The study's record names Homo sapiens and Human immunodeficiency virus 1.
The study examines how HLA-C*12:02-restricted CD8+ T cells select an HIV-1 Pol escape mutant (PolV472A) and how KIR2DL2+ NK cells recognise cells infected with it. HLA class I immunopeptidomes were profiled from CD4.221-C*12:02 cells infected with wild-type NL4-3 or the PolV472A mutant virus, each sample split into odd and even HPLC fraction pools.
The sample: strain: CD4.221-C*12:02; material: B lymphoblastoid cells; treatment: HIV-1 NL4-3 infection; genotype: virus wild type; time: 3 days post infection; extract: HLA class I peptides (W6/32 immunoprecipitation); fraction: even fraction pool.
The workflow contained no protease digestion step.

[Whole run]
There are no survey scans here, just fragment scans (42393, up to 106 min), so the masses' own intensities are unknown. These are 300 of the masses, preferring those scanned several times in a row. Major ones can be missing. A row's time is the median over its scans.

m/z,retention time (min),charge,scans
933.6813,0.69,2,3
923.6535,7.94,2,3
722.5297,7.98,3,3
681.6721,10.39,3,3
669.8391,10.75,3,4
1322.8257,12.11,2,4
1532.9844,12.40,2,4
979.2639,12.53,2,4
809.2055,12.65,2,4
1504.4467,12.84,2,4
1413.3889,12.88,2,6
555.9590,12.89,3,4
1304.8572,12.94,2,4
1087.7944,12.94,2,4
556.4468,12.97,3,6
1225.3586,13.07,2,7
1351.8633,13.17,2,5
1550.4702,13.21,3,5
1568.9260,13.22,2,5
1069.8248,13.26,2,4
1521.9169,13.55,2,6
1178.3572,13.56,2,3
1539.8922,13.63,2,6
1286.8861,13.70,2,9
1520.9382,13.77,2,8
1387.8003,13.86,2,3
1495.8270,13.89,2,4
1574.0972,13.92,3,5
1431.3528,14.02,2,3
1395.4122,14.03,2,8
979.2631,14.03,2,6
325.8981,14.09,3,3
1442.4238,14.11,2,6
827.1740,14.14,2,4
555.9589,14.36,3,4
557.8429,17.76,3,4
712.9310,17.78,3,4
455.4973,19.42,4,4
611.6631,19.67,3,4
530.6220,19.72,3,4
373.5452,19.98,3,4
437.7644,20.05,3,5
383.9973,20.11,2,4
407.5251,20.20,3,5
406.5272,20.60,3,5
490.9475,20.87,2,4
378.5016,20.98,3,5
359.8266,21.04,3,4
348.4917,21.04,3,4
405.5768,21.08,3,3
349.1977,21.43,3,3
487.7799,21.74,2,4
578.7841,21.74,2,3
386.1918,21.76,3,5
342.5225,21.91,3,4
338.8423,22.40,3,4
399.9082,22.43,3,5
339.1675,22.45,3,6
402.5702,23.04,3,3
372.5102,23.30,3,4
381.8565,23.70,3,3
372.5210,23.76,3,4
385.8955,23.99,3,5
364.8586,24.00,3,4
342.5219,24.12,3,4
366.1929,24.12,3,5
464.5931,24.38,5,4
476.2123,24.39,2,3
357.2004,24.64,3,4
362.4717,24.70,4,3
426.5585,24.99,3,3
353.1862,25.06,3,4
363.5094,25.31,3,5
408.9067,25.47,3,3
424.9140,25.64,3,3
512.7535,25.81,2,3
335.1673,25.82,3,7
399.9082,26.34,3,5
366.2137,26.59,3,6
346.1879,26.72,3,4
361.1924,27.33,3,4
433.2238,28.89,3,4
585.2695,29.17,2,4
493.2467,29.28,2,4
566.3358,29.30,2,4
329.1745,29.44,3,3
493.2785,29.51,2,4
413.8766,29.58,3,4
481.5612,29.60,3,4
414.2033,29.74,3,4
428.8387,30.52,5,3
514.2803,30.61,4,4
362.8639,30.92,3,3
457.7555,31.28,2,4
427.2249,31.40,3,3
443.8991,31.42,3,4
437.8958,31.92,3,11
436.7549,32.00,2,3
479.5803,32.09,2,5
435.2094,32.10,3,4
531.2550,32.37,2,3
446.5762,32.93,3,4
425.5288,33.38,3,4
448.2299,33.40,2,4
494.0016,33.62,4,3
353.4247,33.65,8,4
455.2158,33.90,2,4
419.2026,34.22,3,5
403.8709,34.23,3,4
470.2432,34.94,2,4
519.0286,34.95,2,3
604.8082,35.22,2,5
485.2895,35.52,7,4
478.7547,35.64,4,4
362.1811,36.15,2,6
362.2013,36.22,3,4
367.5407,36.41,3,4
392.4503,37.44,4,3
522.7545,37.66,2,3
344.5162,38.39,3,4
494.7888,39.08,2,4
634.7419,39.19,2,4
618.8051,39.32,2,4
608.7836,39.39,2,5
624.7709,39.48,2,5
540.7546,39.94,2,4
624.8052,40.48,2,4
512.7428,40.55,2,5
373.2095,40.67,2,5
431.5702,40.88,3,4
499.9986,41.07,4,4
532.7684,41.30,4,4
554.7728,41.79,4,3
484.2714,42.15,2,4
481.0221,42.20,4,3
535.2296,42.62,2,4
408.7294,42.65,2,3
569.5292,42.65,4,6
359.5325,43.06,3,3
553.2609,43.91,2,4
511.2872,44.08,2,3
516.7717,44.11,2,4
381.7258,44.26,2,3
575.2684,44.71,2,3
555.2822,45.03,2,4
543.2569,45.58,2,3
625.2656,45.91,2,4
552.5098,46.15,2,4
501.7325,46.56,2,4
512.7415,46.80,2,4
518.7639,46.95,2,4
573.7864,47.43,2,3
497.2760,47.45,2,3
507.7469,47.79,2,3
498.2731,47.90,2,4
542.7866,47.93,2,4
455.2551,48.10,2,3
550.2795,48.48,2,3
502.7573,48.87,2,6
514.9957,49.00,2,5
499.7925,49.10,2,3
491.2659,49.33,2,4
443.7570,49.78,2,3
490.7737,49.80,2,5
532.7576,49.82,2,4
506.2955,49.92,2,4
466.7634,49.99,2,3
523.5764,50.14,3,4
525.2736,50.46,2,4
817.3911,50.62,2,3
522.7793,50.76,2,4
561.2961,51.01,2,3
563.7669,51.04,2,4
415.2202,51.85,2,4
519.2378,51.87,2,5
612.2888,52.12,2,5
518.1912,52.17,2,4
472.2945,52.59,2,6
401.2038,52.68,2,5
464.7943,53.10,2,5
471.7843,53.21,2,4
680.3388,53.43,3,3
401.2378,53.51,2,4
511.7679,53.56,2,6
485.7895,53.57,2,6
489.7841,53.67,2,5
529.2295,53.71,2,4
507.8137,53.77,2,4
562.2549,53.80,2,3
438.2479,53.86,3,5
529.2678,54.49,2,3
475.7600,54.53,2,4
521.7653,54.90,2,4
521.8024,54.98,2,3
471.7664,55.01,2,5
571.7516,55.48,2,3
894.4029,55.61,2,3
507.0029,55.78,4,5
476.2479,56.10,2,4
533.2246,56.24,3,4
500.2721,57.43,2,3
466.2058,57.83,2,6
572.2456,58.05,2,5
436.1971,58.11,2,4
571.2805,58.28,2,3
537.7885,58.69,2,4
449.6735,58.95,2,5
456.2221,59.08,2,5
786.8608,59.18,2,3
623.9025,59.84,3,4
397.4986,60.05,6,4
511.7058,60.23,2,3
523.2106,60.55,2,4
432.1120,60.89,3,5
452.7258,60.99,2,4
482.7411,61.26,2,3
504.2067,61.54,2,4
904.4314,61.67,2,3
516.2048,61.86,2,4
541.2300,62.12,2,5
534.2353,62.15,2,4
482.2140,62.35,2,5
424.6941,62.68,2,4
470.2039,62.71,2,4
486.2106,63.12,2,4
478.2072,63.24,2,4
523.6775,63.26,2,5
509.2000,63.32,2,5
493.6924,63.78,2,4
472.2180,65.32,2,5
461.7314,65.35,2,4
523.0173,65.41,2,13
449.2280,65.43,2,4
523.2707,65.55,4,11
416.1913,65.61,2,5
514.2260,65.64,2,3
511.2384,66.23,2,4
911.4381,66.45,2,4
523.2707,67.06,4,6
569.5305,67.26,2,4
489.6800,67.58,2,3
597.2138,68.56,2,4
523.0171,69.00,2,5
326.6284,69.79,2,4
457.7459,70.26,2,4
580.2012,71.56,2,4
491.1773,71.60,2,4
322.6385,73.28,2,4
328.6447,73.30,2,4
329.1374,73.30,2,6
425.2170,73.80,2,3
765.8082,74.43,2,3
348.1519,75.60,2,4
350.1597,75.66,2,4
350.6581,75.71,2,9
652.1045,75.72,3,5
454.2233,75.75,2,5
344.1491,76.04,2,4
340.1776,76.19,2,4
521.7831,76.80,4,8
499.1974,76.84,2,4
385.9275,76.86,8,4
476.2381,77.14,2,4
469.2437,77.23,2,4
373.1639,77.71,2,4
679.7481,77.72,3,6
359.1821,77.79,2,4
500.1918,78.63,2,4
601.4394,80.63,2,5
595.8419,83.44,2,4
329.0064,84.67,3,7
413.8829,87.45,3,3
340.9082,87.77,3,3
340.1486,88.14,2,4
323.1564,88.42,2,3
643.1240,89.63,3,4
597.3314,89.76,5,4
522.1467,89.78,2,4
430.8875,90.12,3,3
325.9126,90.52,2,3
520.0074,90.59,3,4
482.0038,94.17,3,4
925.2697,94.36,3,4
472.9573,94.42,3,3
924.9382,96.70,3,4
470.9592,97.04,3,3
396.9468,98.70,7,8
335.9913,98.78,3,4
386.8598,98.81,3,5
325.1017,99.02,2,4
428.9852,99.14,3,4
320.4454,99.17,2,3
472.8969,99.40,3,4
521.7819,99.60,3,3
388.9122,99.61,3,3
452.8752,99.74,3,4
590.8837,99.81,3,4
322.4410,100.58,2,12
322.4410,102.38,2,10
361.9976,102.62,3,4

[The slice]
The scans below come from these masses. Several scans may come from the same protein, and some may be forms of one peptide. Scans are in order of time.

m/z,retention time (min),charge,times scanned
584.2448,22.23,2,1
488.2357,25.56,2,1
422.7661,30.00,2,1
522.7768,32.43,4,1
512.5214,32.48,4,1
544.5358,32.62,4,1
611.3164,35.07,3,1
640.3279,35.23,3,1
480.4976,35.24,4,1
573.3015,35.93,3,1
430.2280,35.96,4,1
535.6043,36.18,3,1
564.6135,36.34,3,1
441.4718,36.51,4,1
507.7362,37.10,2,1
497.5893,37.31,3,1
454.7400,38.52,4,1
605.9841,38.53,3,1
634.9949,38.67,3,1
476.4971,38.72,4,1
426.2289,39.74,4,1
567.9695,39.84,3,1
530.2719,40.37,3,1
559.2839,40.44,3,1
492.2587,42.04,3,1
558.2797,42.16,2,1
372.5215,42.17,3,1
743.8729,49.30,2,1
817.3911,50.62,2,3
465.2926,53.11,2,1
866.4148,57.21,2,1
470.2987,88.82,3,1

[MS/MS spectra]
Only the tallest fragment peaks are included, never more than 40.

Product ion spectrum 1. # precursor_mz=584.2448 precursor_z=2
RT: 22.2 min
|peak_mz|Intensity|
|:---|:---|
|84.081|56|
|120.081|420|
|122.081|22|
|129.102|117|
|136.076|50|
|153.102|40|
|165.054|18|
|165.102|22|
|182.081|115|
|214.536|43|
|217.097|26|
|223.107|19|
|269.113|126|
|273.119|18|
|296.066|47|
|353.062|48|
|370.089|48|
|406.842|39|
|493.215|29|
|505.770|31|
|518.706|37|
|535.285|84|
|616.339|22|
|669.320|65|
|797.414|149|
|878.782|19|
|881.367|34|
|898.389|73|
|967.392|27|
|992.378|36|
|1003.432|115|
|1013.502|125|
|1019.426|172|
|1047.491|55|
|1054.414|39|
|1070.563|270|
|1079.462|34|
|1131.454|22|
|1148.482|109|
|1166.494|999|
Peptide call: no confident match

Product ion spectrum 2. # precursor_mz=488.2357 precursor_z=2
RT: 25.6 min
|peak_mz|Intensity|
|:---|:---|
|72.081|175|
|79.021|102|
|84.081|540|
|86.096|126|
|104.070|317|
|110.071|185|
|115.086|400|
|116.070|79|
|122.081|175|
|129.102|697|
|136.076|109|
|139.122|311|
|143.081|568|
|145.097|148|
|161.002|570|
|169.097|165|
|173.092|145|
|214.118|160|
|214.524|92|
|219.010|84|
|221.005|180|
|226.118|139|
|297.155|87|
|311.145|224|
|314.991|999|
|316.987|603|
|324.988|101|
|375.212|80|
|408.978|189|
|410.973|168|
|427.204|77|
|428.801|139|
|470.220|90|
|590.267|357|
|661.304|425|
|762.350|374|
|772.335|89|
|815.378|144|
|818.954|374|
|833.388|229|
Peptide call: AAATAYDRH
Posterior probability: 99%
From: Paired box protein Pax-5 (PAX5, Q02548)
Identified fragments: 110.071: H immonium, 115.086: a2, 136.076: Y immonium, 143.081: b2, 214.118: b3, 297.155: b4-H2O, 427.204: y3, 590.267: y4, 661.304: y5, 762.350: y6, 815.378: y7-H2O, 833.388: y7

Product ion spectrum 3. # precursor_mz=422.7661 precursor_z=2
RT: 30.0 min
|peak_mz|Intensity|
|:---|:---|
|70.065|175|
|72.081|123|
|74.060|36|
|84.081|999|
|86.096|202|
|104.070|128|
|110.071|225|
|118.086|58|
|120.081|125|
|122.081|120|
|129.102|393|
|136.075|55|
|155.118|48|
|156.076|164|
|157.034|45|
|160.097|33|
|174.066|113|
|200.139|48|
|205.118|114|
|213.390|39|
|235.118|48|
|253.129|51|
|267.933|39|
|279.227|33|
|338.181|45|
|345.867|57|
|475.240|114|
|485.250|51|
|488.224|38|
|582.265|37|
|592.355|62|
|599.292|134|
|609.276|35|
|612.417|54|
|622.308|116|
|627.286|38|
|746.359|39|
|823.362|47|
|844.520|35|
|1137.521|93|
Peptide call: KAKGAALSV
Posterior probability: 55%
Could also be: none of these [45%]
From: UDP-glucuronosyltransferase 2B15 (UGT2B15, P54855) (or a close relative), if the peptide is right
Identified fragments: 72.081: V immonium, 84.081: K-NH3 immonium, 86.096: L/I immonium, 118.086: y1, 200.139: b2, 205.118: y2, 844.520: precursor

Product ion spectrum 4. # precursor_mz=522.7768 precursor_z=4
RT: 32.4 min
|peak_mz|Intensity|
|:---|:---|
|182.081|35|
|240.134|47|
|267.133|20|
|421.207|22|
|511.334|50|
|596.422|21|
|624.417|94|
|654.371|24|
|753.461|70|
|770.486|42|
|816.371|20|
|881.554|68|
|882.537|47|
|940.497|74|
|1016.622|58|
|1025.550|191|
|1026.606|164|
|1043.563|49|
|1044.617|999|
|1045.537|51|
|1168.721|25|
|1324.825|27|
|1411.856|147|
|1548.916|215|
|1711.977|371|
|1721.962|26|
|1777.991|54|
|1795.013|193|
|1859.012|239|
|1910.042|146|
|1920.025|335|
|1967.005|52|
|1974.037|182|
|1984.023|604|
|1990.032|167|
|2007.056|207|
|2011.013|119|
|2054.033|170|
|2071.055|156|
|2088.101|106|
Peptide call: NDM(ox)YHSRALQVVRARKQ
Posterior probability: 90%
From: Cystatin-C (CST3, P01034)
Identified fragments: 1168.721: y10, 1324.825: y11, 1411.856: y12, 1548.916: y13, 1711.977: y14, 1795.013: y15-CH4SO, 1859.012: y15, 1910.042: y16-CH4SO, 1974.037: y16

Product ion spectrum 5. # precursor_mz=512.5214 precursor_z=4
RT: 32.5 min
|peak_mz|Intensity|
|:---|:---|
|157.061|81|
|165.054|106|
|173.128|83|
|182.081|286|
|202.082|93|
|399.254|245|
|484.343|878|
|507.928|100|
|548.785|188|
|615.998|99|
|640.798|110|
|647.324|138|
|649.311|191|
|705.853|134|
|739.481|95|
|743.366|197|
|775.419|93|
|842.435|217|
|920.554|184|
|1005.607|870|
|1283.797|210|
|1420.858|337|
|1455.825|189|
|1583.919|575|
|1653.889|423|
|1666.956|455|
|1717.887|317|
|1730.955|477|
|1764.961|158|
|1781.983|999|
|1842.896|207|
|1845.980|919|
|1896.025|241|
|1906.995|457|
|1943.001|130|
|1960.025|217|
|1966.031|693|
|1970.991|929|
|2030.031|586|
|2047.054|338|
Peptide call: SNDM(ox)YHSRALQVVRARK
Posterior probability: 90%
From: Cystatin-C (CST3, P01034)
Identified fragments: 202.082: b2, 615.998: y15+++, 1283.797: y11, 1420.858: y12, 1583.919: y13, 1666.956: y14-CH4SO, 1730.955: y14, 1781.983: y15-CH4SO, 1845.980: y15, 1896.025: y16-CH4SO, 1943.001: y16-NH3, 1960.025: y16, 2047.054: precursor

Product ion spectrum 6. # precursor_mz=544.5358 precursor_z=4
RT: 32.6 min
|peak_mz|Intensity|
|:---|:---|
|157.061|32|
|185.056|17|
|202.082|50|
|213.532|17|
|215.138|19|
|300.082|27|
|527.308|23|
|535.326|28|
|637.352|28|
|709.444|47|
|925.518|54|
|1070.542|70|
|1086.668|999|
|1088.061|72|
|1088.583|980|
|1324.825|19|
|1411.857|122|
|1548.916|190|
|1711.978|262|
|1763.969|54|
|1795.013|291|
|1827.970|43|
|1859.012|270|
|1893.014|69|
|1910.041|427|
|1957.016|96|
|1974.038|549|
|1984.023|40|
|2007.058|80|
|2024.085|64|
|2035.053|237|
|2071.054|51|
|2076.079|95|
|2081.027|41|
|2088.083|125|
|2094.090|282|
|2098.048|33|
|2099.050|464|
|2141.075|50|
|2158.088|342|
Against scan 4, this peptide measures about 87.04 Da heavier. Recurring here: scan 4's y11, y12, y13, y14, y15 and y16.
Peptide call: SNDM(ox)YHSRALQVVRARKQ
Posterior probability: 90%
From: Cystatin-C (CST3, P01034)
Identified fragments: 185.056: b2-NH3, 202.082: b2, 300.082: b3-NH3, 1088.061: precursor++, 1324.825: y11, 1411.857: y12, 1548.916: y13, 1711.978: y14, 1795.013: y15-CH4SO, 1859.012: y15, 1910.041: y16-CH4SO, 1957.016: y16-NH3, 1974.038: y16, 2024.085: y17-CH4SO, 2071.054: y17-NH3, 2088.083: y17

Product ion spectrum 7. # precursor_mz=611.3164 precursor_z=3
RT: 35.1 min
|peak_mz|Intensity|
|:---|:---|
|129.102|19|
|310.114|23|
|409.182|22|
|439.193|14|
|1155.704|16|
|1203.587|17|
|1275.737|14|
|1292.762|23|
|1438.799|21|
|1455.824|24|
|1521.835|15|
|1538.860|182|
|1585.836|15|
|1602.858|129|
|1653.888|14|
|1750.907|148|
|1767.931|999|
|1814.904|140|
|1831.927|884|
Compared with scan 4, this peptide measures about 256.15 Da lighter. Moved by the same mass: that scan's y12 to 1155.704 (y10 here), y13 to 1292.762 (y11 here), y14 to 1455.824 (y12 here), y15 to 1602.858 (y13 here).
Peptide call: NDM(ox)YHSRALQVVRAR
Posterior probability: 90%
From: Cystatin-C (CST3, P01034)
Identified fragments: 1155.704: y10, 1275.737: y11-NH3, 1292.762: y11, 1438.799: y12-NH3, 1455.824: y12, 1538.860: y13-CH4SO, 1585.836: y13-NH3, 1602.858: y13, 1653.888: y14-CH4SO, 1831.927: precursor

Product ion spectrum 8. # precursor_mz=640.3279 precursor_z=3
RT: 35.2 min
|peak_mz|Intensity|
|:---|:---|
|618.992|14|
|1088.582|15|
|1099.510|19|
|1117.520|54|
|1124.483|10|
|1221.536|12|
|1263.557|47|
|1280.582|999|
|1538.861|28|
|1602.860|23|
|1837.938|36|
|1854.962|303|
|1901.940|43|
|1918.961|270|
Peptide call: SNDM(ox)YHSRALQVVRAR
Posterior probability: 60%
Could also be: none of these [40%]
From: Cystatin-C (CST3, P01034), if the peptide is right
Identified fragments: 618.992: precursor-CH4SO+++, 1538.861: y13-CH4SO, 1602.860: y13, 1918.961: precursor

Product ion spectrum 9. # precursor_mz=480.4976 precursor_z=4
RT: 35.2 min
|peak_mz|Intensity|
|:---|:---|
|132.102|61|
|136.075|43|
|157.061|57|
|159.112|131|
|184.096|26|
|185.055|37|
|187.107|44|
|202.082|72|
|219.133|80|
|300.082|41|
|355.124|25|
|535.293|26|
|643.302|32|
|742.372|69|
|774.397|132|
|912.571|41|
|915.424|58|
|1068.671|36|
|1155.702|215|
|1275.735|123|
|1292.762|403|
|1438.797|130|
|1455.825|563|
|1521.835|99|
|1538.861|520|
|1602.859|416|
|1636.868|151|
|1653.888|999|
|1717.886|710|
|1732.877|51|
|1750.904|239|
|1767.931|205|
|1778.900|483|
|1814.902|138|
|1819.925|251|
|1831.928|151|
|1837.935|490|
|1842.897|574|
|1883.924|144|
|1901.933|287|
Against scan 7, this peptide measures about 87.03 Da heavier. Shared peaks include that scan's y10, y11, y12 and y13.
Peptide call: SNDM(ox)YHSRALQVVRAR
Posterior probability: 99%
From: Cystatin-C (CST3, P01034)
Identified fragments: 136.075: Y immonium, 185.055: b2-NH3, 202.082: b2, 300.082: b3-NH3, 912.571: y8, 1068.671: y9, 1155.702: y10, 1275.735: y11-NH3, 1292.762: y11, 1438.797: y12-NH3, 1455.825: y12, 1538.861: y13-CH4SO, 1602.859: y13, 1653.888: y14-CH4SO, 1717.886: y14, 1767.931: y15-CH4SO, 1814.902: y15-NH3, 1831.928: y15

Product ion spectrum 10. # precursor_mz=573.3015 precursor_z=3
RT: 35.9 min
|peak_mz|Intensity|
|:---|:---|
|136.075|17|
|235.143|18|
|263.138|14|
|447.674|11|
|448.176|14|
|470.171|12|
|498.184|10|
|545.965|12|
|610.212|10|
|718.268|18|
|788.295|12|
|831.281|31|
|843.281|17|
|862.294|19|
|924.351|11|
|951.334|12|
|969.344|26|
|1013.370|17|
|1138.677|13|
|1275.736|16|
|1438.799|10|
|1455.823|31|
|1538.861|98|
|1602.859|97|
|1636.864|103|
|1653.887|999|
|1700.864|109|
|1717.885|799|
Peptide call: DM(ox)YHSRALQVVRAR
Posterior probability: 60%
Could also be: none of these [40%]
From: Cystatin-C (CST3, P01034), if the peptide is right
Identified fragments: 136.075: Y immonium, 1138.677: y10-NH3, 1275.736: y11-NH3, 1438.799: y12-NH3, 1455.823: y12, 1538.861: y13-CH4SO, 1602.859: y13, 1717.885: precursor

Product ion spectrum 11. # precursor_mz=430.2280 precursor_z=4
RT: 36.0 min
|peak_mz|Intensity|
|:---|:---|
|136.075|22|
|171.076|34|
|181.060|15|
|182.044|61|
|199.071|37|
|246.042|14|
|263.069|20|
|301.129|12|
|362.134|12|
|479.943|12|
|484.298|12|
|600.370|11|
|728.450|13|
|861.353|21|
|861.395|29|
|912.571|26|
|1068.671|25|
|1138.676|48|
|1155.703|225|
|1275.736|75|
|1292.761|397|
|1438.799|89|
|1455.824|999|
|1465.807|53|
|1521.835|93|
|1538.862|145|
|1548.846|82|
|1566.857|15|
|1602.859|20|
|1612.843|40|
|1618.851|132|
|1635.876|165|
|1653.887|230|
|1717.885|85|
Relative to scan 7, this peptide measures about 114.04 Da lighter. Shared peaks include scan 7's y10, y11, y12 and y13.
Peptide call: DM(ox)YHSRALQVVRAR
Posterior probability: 99%
From: Cystatin-C (CST3, P01034)
Identified fragments: 136.075: Y immonium, 199.071: b2-CH4SO, 263.069: b2, 301.129: YH internal, 362.134: b3-CH4SO, 484.298: y4-NH3, 728.450: y6, 912.571: y8, 1068.671: y9, 1138.676: y10-NH3, 1155.703: y10, 1275.736: y11-NH3, 1292.761: y11, 1438.799: y12-NH3, 1455.824: y12, 1538.862: y13-CH4SO, 1602.859: y13, 1717.885: precursor

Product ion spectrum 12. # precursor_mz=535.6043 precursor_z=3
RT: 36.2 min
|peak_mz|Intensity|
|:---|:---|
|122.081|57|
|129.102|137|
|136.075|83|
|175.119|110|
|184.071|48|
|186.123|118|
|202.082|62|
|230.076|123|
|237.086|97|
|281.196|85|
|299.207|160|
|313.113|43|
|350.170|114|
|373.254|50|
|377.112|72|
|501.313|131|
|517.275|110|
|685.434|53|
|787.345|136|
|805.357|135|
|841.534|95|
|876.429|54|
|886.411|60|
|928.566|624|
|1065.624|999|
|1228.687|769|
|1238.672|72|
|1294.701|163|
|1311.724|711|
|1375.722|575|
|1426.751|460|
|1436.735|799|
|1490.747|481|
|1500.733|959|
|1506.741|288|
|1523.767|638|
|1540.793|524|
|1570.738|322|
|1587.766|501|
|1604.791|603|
Compared with scan 7, the neutral mass is about 227.14 Da lighter. Moved by the same mass: that scan's y10 to 928.566 (y8 here), y11 to 1065.624 (y9 here), y12 to 1228.687 (y10 here), y13 to 1375.722 (y11 here).
Peptide call: NDM(ox)YHSRALQVVR
Posterior probability: 99%
From: Cystatin-C (CST3, P01034)
Identified fragments: 136.075: Y immonium, 175.119: y1, 202.082: a2, 230.076: b2, 313.113: b3-CH4SO, 373.254: y3, 377.112: b3, 501.313: y4, 685.434: y6, 841.534: y7, 928.566: y8, 1065.624: y9, 1228.687: y10, 1311.724: y11-CH4SO, 1375.722: y11, 1426.751: y12-CH4SO, 1490.747: y12, 1604.791: precursor

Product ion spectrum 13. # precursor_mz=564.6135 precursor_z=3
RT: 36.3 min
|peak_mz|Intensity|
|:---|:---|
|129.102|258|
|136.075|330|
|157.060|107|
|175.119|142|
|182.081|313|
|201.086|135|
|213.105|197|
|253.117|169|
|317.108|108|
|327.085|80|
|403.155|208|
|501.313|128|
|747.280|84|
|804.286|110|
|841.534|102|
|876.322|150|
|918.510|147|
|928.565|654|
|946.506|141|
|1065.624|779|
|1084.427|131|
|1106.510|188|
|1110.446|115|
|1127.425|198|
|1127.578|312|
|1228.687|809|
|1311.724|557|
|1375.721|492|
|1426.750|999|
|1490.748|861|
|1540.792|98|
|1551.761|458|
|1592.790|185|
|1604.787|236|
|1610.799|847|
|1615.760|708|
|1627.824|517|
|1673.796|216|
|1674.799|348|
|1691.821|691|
Compared with scan 12, the neutral mass is about 87.03 Da heavier. Recurring here: scan 12's y1, y4, y7, y8, y9, y10, y11 and y12. Moved by the same mass: that scan's b2 to 317.108 (b3 here).
Peptide call: SNDM(ox)YHSRALQVVR
Posterior probability: 99%
From: Cystatin-C (CST3, P01034)
Identified fragments: 136.075: Y immonium, 175.119: y1, 317.108: b3, 501.313: y4, 841.534: y7, 928.565: y8, 1065.624: y9, 1228.687: y10, 1311.724: y11-CH4SO, 1375.721: y11, 1426.750: y12-CH4SO, 1490.748: y12, 1540.792: y13-CH4SO, 1604.787: y13, 1691.821: precursor

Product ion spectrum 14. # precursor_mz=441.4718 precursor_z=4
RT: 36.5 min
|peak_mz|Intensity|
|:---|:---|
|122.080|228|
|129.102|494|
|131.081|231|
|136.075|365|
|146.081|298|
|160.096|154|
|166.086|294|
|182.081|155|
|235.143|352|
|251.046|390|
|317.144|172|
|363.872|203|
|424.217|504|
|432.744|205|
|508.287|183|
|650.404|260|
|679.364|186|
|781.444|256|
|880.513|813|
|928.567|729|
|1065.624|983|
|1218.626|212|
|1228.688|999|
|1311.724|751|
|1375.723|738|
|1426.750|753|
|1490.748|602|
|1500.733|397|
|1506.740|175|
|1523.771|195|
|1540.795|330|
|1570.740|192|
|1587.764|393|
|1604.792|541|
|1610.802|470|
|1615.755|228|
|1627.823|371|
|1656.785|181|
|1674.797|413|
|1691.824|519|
Against scan 13, the neutral mass is about 71.04 Da heavier. Shared peaks include scan 13's y8, y9, y10, y11, y12 and y13.
Peptide call: ASNDM(ox)YHSRALQVVR
Posterior probability: 99%
From: Cystatin-C (CST3, P01034)
Identified fragments: 131.081: a2, 136.075: Y immonium, 679.364: y11-H2O++, 928.567: y8, 1065.624: y9, 1228.688: y10, 1311.724: y11-CH4SO, 1375.723: y11, 1426.750: y12-CH4SO, 1490.748: y12, 1540.795: y13-CH4SO, 1570.740: b14-H2O, 1587.764: y13-NH3, 1604.792: y13, 1627.823: y14-CH4SO, 1674.797: y14-NH3, 1691.824: y14

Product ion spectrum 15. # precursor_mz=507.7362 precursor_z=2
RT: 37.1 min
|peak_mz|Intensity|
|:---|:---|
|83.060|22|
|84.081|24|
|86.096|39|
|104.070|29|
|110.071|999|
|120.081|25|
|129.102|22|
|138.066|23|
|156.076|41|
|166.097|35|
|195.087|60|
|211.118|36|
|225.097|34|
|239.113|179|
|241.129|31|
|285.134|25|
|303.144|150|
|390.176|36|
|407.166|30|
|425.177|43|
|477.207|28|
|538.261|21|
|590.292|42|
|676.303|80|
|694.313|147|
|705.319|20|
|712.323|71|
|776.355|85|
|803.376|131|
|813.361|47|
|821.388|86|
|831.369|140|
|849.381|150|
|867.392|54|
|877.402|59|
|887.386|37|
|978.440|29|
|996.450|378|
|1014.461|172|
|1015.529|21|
Peptide call: HTADISSHF
Posterior probability: 99%
From: Dual specificity protein phosphatase 5 (DUSP5, Q16690)
Identified fragments: 86.096: L/I immonium, 110.071: H immonium, 120.081: F immonium, 211.118: a2, 225.097: SH internal, 239.113: b2, 285.134: y2-H2O, 303.144: y2, 390.176: y3, 407.166: b4-H2O, 425.177: b4, 477.207: y4, 538.261: b5, 590.292: y5, 694.313: b7-H2O, 705.319: y6, 712.323: b7, 776.355: y7, 821.388: a8, 831.369: b8-H2O, 849.381: b8, 877.402: y8, 1014.461: precursor

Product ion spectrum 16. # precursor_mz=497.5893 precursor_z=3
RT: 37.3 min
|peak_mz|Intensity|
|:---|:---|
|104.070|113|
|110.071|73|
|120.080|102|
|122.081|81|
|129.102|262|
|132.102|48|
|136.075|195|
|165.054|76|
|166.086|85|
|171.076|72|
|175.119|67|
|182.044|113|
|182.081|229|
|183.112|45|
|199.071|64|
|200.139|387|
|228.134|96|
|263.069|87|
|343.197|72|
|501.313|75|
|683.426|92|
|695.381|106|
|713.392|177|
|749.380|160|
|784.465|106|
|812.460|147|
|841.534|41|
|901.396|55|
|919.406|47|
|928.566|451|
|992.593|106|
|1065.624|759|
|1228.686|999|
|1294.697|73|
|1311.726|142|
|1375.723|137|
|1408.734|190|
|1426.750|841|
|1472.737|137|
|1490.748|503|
Compared with scan 12, this peptide measures about 114.04 Da lighter. Shared peaks include that scan's y1, y4, y7, y8, y9, y10 and y11. Moved by the same mass: that scan's b3 to 263.069 (b2 here).
Peptide call: DM(ox)YHSRALQVVR
Posterior probability: 99%
From: Cystatin-C (CST3, P01034)
Identified fragments: 110.071: H immonium, 136.075: Y immonium, 175.119: y1, 199.071: b2-CH4SO, 263.069: b2, 501.313: y4, 841.534: y7, 928.566: y8, 1065.624: y9, 1228.686: y10, 1311.726: y11-CH4SO, 1375.723: y11, 1490.748: precursor

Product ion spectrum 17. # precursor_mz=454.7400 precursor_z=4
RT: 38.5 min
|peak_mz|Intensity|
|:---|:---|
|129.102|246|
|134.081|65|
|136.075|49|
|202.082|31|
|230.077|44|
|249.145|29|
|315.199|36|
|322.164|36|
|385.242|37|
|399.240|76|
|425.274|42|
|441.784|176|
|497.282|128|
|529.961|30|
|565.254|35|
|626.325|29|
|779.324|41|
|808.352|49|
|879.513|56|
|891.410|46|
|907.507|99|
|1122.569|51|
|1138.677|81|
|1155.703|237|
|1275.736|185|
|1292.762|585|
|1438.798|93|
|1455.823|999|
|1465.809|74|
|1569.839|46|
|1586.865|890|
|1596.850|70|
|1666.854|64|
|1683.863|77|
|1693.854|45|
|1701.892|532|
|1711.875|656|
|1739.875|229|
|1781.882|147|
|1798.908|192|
Against scan 7, this peptide measures about 16.00 Da lighter. Shared peaks include scan 7's y10, y11 and y12. Shifted by that mass: scan 7's y13 to 1586.865.
Peptide call: NDMYHSRALQVVRAR
Posterior probability: 90%
From: Cystatin-C (CST3, P01034)
Identified fragments: 136.075: Y immonium, 202.082: a2, 230.077: b2, 1138.677: y10-NH3, 1155.703: y10, 1275.736: y11-NH3, 1292.762: y11, 1438.798: y12-NH3, 1455.823: y12, 1569.839: y13-NH3, 1586.865: y13, 1701.892: y14

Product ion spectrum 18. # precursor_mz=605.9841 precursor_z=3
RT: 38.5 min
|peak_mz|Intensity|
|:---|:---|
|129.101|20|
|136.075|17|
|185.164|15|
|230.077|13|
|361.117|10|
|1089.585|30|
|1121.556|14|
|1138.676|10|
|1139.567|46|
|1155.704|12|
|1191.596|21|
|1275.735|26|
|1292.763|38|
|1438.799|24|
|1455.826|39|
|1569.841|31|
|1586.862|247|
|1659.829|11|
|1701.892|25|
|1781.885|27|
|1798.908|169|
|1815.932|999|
Same neutral mass as scan 17, in a different charge state and at about the same time. Shared peaks include that scan's b2, y10, y11, y12, y13 and y14.
Peptide call: NDMYHSRALQVVRAR
Posterior probability: 90%
From: Cystatin-C (CST3, P01034)
Identified fragments: 136.075: Y immonium, 230.077: b2, 361.117: b3, 1138.676: y10-NH3, 1155.704: y10, 1275.735: y11-NH3, 1292.763: y11, 1438.799: y12-NH3, 1455.826: y12, 1569.841: y13-NH3, 1586.862: y13, 1701.892: y14, 1815.932: precursor

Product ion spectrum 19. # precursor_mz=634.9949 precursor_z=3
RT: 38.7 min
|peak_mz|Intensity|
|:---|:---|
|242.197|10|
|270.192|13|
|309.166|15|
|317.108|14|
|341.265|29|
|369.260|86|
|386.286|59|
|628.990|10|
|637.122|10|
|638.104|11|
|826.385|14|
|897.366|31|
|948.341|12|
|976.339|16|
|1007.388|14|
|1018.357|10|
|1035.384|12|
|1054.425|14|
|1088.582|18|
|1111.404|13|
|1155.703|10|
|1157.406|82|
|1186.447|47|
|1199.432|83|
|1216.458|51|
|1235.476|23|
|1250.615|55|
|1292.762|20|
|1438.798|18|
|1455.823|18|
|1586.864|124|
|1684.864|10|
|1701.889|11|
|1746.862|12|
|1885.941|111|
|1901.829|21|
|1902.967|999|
Relative to scan 9, the neutral mass is about 16.00 Da lighter. The peaks in common include that scan's y10, y11 and y12. Shifted by that mass: scan 9's y13 to 1586.864, y14 to 1701.889.
Peptide call: SNDMYHSRALQVVRAR
Posterior probability: 90%
From: Cystatin-C (CST3, P01034)
Identified fragments: 317.108: b3, 628.990: precursor-H2O+++, 1155.703: y10, 1292.762: y11, 1438.798: y12-NH3, 1455.823: y12, 1586.864: y13, 1684.864: y14-NH3, 1701.889: y14, 1902.967: precursor

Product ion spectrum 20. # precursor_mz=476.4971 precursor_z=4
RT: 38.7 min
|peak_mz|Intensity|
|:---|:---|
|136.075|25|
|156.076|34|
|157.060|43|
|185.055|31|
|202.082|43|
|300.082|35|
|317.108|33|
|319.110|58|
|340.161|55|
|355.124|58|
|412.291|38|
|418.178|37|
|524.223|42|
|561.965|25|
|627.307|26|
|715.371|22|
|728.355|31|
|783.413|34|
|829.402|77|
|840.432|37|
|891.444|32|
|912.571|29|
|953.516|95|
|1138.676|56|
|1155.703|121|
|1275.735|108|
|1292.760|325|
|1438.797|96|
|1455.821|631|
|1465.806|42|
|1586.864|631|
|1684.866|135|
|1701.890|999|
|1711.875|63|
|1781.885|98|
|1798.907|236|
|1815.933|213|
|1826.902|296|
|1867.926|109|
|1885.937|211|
Same neutral mass as scan 19, in a different charge state and at about the same time. Recurring here: scan 19's b3, y10, y11, y12, y13 and y14.
Peptide call: SNDMYHSRALQVVRAR
Posterior probability: 99%
From: Cystatin-C (CST3, P01034)
Identified fragments: 136.075: Y immonium, 185.055: b2-NH3, 202.082: b2, 300.082: b3-NH3, 317.108: b3, 912.571: y8, 1138.676: y10-NH3, 1155.703: y10, 1275.735: y11-NH3, 1292.760: y11, 1438.797: y12-NH3, 1455.821: y12, 1586.864: y13, 1684.866: y14-NH3, 1701.890: y14, 1798.907: y15-NH3, 1815.933: y15

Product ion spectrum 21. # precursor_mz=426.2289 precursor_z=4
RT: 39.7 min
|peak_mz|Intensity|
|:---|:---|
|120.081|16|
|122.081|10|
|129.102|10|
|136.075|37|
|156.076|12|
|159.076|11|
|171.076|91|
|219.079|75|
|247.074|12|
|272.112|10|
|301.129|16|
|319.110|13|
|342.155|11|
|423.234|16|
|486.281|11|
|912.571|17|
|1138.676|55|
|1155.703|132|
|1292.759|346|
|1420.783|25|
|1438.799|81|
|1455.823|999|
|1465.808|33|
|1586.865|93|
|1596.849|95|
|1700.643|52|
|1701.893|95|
Compared with scan 11, the neutral mass is about 16.00 Da lighter. The peaks in common include that scan's y8, y10, y11 and y12. Shifted by that mass: scan 11's b2 to 247.074, y13 to 1586.865.
Peptide call: DMYHSRALQVVRAR
Posterior probability: 90%
From: Cystatin-C (CST3, P01034)
Identified fragments: 136.075: Y immonium, 219.079: a2, 247.074: b2, 301.129: YH internal, 912.571: y8, 1138.676: y10-NH3, 1155.703: y10, 1292.759: y11, 1438.799: y12-NH3, 1455.823: y12, 1586.865: y13, 1701.893: precursor

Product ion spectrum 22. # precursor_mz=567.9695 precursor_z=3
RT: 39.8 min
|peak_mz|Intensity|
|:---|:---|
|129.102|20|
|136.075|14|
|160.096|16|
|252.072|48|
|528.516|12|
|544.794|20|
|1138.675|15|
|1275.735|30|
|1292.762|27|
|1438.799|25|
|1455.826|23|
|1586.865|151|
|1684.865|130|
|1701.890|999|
Same neutral mass as scan 21, in a different charge state and at about the same time. Recurring here: that scan's y11, y12 and y13.
Peptide call: DMYHSRALQVVRAR
Posterior probability: 60%
Could also be: none of these [40%]
From: Cystatin-C (CST3, P01034), if the peptide is right
Identified fragments: 136.075: Y immonium, 1138.675: y10-NH3, 1275.735: y11-NH3, 1292.762: y11, 1438.799: y12-NH3, 1455.826: y12, 1586.865: y13, 1701.890: precursor

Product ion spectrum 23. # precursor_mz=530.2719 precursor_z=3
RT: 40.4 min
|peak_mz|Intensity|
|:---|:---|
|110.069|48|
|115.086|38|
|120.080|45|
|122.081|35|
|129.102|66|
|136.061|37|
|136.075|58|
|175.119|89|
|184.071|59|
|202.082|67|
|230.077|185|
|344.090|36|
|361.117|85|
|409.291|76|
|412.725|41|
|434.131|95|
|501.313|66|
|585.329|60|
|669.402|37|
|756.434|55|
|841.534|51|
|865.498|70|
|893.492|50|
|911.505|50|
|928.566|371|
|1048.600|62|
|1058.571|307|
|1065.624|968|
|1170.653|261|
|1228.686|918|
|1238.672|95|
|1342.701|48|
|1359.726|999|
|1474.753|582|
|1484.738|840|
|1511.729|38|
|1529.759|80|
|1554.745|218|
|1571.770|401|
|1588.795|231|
Against scan 12, this peptide measures about 16.00 Da lighter. Shared peaks include scan 12's b2, y1, y4, y7, y8, y9 and y10. Shifted by that mass: that scan's b3 to 361.117, y11 to 1359.726, y12 to 1474.753.
Peptide call: NDMYHSRALQVVR
Posterior probability: 99%
From: Cystatin-C (CST3, P01034)
Identified fragments: 110.069: H immonium, 136.075: Y immonium, 175.119: y1, 202.082: a2, 230.077: b2, 344.090: b3-NH3, 361.117: b3, 501.313: y4, 841.534: y7, 928.566: y8, 1048.600: y9-NH3, 1065.624: y9, 1228.686: y10, 1342.701: y11-NH3, 1359.726: y11, 1474.753: y12, 1588.795: precursor

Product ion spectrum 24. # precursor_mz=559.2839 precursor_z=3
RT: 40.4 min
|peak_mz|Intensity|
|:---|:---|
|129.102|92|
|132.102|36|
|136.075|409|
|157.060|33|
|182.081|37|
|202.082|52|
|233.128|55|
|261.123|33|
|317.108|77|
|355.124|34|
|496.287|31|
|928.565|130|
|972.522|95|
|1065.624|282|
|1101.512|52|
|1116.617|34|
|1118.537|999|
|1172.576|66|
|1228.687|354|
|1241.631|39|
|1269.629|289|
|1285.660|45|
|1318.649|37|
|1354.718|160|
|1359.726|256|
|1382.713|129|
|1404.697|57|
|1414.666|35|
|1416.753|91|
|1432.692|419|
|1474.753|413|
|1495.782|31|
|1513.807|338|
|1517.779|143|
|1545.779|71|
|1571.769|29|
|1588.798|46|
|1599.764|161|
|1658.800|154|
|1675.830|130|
Against scan 13, the neutral mass is about 15.99 Da lighter. The peaks in common include that scan's b3, y8, y9 and y10. Moved by the same mass: that scan's y11 to 1359.726, y12 to 1474.753, y13 to 1588.798.
Peptide call: SNDMYHSRALQVVR
Posterior probability: 90%
From: Cystatin-C (CST3, P01034)
Identified fragments: 136.075: Y immonium, 202.082: b2, 317.108: b3, 928.565: y8, 1065.624: y9, 1228.687: y10, 1359.726: y11, 1474.753: y12, 1571.769: y13-NH3, 1588.798: y13, 1675.830: precursor

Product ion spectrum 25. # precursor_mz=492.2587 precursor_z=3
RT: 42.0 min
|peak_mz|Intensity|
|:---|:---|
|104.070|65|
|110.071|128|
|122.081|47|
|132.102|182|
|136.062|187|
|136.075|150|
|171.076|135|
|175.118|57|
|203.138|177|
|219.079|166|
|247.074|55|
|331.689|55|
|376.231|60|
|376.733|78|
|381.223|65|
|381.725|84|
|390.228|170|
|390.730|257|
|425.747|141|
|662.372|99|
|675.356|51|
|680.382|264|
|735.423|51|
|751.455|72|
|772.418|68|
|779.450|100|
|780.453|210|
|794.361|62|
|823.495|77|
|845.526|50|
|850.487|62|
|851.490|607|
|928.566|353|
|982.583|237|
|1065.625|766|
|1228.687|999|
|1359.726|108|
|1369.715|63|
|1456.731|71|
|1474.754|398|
Compared with scan 16, the neutral mass is about 15.99 Da lighter. Recurring here: that scan's y1, y8, y9 and y10. Shifted by that mass: scan 16's b2 to 247.074, y11 to 1359.726.
Peptide call: DMYHSRALQVVR
Posterior probability: 90%
From: Cystatin-C (CST3, P01034)
Identified fragments: 110.071: H immonium, 136.075: Y immonium, 175.118: y1, 219.079: a2, 247.074: b2, 928.566: y8, 1065.625: y9, 1228.687: y10, 1359.726: y11, 1474.754: precursor

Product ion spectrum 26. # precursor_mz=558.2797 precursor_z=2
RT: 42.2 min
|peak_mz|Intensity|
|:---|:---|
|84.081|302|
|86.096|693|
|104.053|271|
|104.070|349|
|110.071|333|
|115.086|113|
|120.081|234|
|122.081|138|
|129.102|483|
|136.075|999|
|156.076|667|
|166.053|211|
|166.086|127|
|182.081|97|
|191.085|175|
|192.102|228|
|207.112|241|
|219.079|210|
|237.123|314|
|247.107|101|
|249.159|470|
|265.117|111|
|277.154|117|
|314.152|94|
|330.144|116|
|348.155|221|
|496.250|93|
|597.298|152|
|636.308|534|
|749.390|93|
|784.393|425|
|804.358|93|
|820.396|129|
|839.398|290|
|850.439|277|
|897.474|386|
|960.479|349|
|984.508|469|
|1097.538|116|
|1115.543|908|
Peptide call: MSITERLEH
Posterior probability: 99%
From: Lipopolysaccharide-responsive and beige-like anchor protein (LRBA, P50851)
Identified fragments: 86.096: L/I immonium, 104.053: M immonium, 110.071: H immonium, 156.076: y1, 191.085: a2, 219.079: b2, 314.152: b3-H2O, 784.393: y6, 897.474: y7, 960.479: b8, 984.508: y8, 1115.543: precursor

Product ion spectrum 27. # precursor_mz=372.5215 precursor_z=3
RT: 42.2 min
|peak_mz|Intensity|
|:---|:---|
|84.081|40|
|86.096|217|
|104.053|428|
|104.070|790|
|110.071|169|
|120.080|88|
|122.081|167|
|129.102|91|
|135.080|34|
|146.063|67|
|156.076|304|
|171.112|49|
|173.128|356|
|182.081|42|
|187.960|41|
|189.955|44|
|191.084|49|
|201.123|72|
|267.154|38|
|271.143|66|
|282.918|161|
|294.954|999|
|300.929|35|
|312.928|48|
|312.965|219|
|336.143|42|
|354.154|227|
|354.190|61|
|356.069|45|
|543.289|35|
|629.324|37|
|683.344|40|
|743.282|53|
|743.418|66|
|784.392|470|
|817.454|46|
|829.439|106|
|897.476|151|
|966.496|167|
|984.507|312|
Same neutral mass as scan 26, in a different charge state and at about the same time. Shared peaks include scan 26's y1, y6, y7 and y8.
Peptide call: MSITERLEH
Posterior probability: 99%
From: Lipopolysaccharide-responsive and beige-like anchor protein (LRBA, P50851)
Identified fragments: 86.096: L/I immonium, 104.053: M immonium, 110.071: H immonium, 156.076: y1, 191.084: a2, 683.344: y5, 784.392: y6, 897.476: y7, 966.496: y8-H2O, 984.507: y8

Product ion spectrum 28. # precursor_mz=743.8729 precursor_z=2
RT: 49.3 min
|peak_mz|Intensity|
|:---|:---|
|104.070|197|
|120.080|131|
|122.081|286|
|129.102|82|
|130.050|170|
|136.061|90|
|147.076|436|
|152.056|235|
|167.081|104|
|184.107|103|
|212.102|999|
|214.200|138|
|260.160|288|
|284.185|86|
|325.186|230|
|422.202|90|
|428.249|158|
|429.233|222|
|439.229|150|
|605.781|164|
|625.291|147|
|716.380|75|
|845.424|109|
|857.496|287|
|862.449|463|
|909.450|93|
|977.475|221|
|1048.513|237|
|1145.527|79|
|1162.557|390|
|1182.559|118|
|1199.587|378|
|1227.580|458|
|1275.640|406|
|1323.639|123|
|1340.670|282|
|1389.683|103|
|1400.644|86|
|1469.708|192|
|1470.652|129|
Peptide call: PNLNADQRNGFIQ
Posterior probability: 99%
From: Immunoglobulin G-binding protein A (spa, P38507, Staphylococcus aureus), a common contaminant
Identified fragments: 120.080: F immonium, 130.050: y1-NH3, 147.076: y1, 184.107: a2, 212.102: b2, 260.160: y2, 325.186: b3, 422.202: b4-NH3, 439.229: b4, 605.781: b11-NH3++, 625.291: b6, 845.424: y7-NH3, 862.449: y7, 909.450: b8, 977.475: y8, 1048.513: y9, 1145.527: y10-NH3, 1162.557: y10, 1199.587: a11, 1227.580: b11, 1275.640: y11, 1323.639: b12-NH3, 1340.670: b12, 1389.683: y12

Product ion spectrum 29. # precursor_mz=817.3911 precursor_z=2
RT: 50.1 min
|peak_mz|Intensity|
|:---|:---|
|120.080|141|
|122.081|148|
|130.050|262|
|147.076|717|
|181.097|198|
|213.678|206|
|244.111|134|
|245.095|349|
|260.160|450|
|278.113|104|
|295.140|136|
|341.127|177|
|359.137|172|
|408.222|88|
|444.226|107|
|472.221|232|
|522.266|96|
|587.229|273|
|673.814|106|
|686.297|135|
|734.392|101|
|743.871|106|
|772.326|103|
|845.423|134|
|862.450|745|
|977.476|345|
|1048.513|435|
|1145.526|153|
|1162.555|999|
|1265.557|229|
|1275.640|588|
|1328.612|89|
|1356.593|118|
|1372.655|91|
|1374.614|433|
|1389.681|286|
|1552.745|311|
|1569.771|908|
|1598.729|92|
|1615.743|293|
Compared with scan 28, this peptide measures about 147.04 Da heavier. Recurring here: scan 28's y1, y2, y7, y8, y9, y10, y11 and y12. Shifted by that mass: that scan's b2 to 359.137 (b3 here), b3 to 472.221 (b4 here), b6 to 772.326 (b7 here), b11 to 1374.614 (b12 here).
Peptide call: M(ox)PNLNADQRNGFIQ
Posterior probability: 99%
From: Immunoglobulin G-binding protein A (spa, P38507, Staphylococcus aureus), a common contaminant
Identified fragments: 120.080: F immonium, 130.050: y1-NH3, 147.076: y1, 181.097: b2-CH4SO, 245.095: b2, 260.160: y2, 295.140: b3-CH4SO, 341.127: b3-H2O, 359.137: b3, 408.222: b4-CH4SO, 444.226: a4, 472.221: b4, 522.266: b5-CH4SO, 734.392: y6, 743.871: y13++, 772.326: b7, 845.423: y7-NH3, 862.450: y7, 977.476: y8, 1048.513: y9, 1145.526: y10-NH3, 1162.555: y10, 1275.640: y11, 1372.655: y12-NH3, 1374.614: b12, 1389.681: y12

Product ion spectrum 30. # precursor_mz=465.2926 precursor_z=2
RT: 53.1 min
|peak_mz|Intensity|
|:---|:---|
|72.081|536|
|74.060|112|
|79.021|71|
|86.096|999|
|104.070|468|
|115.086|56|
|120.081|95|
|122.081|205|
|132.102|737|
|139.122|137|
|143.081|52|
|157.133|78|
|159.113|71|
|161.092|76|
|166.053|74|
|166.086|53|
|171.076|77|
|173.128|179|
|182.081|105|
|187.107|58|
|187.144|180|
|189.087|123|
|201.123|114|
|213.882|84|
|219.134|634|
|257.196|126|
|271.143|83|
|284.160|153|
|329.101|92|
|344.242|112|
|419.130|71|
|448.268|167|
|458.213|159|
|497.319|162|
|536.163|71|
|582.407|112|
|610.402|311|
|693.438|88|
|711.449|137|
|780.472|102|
Peptide call: AARVVLTSL
Posterior probability: 90%
Could also be: RNLILTSL [10%]
From: Dual specificity protein phosphatase 5 (DUSP5, Q16690)
Identified fragments (first sequence): 72.081: V immonium, 74.060: T immonium, 86.096: L/I immonium, 115.086: a2, 132.102: y1, 143.081: b2, 161.092: TS-CO internal, 171.076: TS-H2O internal, 189.087: TS internal, 201.123: y2-H2O, 219.134: y2, 497.319: b5, 582.407: a6, 610.402: b6, 693.438: b7-H2O, 711.449: b7, 780.472: b8-H2O

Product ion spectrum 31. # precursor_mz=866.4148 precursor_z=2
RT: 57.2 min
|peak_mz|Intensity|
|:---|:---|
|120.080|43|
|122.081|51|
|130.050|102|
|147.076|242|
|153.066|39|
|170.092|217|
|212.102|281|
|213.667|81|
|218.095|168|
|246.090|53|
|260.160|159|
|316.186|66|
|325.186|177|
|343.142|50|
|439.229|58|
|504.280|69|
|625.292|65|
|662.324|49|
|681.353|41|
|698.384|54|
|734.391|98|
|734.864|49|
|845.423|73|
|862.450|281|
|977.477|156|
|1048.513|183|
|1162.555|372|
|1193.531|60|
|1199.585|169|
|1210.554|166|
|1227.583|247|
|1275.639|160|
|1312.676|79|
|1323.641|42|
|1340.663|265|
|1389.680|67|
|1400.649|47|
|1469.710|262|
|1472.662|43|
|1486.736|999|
Relative to scan 28, the neutral mass is about 245.08 Da heavier. Recurring here: scan 28's y1, y2, y7, y8, y9, y10, y11 and y12. Shifted by that mass: that scan's b11 to 1472.662 (b13 here).
Peptide call: NMPNLNADQRNGFIQ
Posterior probability: 99%
From: Immunoglobulin G-binding protein A (spa, P38507, Staphylococcus aureus), a common contaminant
Identified fragments: 120.080: F immonium, 130.050: y1-NH3, 147.076: y1, 212.102: PN internal, 218.095: a2, 246.090: b2, 260.160: y2, 325.186: PNL internal, 343.142: b3, 439.229: PNLN internal, 625.292: PNLNAD internal, 734.391: y6, 734.864: y13-H2O++, 845.423: y7-NH3, 862.450: y7, 977.477: y8, 1048.513: y9, 1162.555: y10, 1275.639: y11, 1389.680: y12, 1469.710: y13-NH3, 1472.662: b13, 1486.736: y13

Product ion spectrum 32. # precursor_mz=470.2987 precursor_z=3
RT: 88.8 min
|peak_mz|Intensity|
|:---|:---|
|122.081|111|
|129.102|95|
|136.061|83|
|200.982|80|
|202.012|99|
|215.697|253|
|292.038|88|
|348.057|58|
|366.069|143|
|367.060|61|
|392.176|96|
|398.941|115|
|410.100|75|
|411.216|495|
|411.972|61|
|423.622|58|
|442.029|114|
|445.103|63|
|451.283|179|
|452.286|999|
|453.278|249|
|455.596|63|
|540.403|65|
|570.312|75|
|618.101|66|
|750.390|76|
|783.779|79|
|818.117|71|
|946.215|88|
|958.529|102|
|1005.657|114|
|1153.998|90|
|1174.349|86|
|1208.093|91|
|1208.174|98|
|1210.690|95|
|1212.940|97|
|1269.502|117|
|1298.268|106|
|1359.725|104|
Peptide call: unknown

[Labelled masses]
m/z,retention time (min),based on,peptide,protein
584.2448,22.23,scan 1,not assigned,-
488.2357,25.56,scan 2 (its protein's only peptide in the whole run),AAATAYDRH,PAX5 (rests on one peptide)
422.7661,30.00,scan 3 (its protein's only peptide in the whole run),KAKGAALSV (uncertain),"UGT2B15 (or a close relative), if the peptide is right (rests on one peptide)"
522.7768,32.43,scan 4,NDM(ox)YHSRALQVVRARKQ,CST3
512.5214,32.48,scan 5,SNDM(ox)YHSRALQVVRARK,CST3
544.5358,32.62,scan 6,SNDM(ox)YHSRALQVVRARKQ,CST3
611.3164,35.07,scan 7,NDM(ox)YHSRALQVVRAR,CST3
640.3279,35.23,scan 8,SNDM(ox)YHSRALQVVRAR (uncertain),"CST3, if the peptide is right"
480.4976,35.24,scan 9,SNDM(ox)YHSRALQVVRAR,CST3
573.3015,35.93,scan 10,DM(ox)YHSRALQVVRAR (uncertain),"CST3, if the peptide is right"
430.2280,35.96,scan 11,DM(ox)YHSRALQVVRAR,CST3
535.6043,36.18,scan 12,NDM(ox)YHSRALQVVR,CST3
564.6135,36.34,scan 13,SNDM(ox)YHSRALQVVR,CST3
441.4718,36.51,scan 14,ASNDM(ox)YHSRALQVVR,CST3
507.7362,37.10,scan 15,HTADISSHF,DUSP5
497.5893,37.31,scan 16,DM(ox)YHSRALQVVR,CST3
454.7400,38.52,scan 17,NDMYHSRALQVVRAR,CST3
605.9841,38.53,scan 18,NDMYHSRALQVVRAR,CST3
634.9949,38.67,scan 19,SNDMYHSRALQVVRAR,CST3
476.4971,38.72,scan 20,SNDMYHSRALQVVRAR,CST3
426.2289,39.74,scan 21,DMYHSRALQVVRAR,CST3
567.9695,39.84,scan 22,DMYHSRALQVVRAR (uncertain),"CST3, if the peptide is right"
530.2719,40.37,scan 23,NDMYHSRALQVVR,CST3
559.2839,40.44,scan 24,SNDMYHSRALQVVR,CST3
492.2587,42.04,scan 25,DMYHSRALQVVR,CST3
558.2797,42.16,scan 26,MSITERLEH,LRBA
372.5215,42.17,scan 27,MSITERLEH,LRBA
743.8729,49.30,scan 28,PNLNADQRNGFIQ,"spa of Staphylococcus aureus, a contaminant"
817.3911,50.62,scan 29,M(ox)PNLNADQRNGFIQ,"spa of Staphylococcus aureus, a contaminant"
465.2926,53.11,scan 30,AARVVLTSL,DUSP5
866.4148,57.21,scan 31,NMPNLNADQRNGFIQ,"spa of Staphylococcus aureus, a contaminant"
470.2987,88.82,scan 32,not assigned,-

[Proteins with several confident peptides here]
- Scans 4, 5, 6, 7, 9, 11, 12, 13, 14, 16, 17, 18, 19, 20, 21, 23, 24 and 25: 10 peptides of Cystatin-C (CST3, P01034). These scans cover residues 63-81 of its 146 residues. Scans 8, 10 and 22 may belong here too.
- Scans 15 and 30: 2 peptides of Dual specificity protein phosphatase 5 (DUSP5, Q16690). These scans cover residues 104-112 and 234-242 of its 384 residues.
- Scans 28, 29 and 31: 3 peptides of Immunoglobulin G-binding protein A (spa, P38507, Staphylococcus aureus), a common contaminant. These scans cover residues 52-66 of its 508 residues.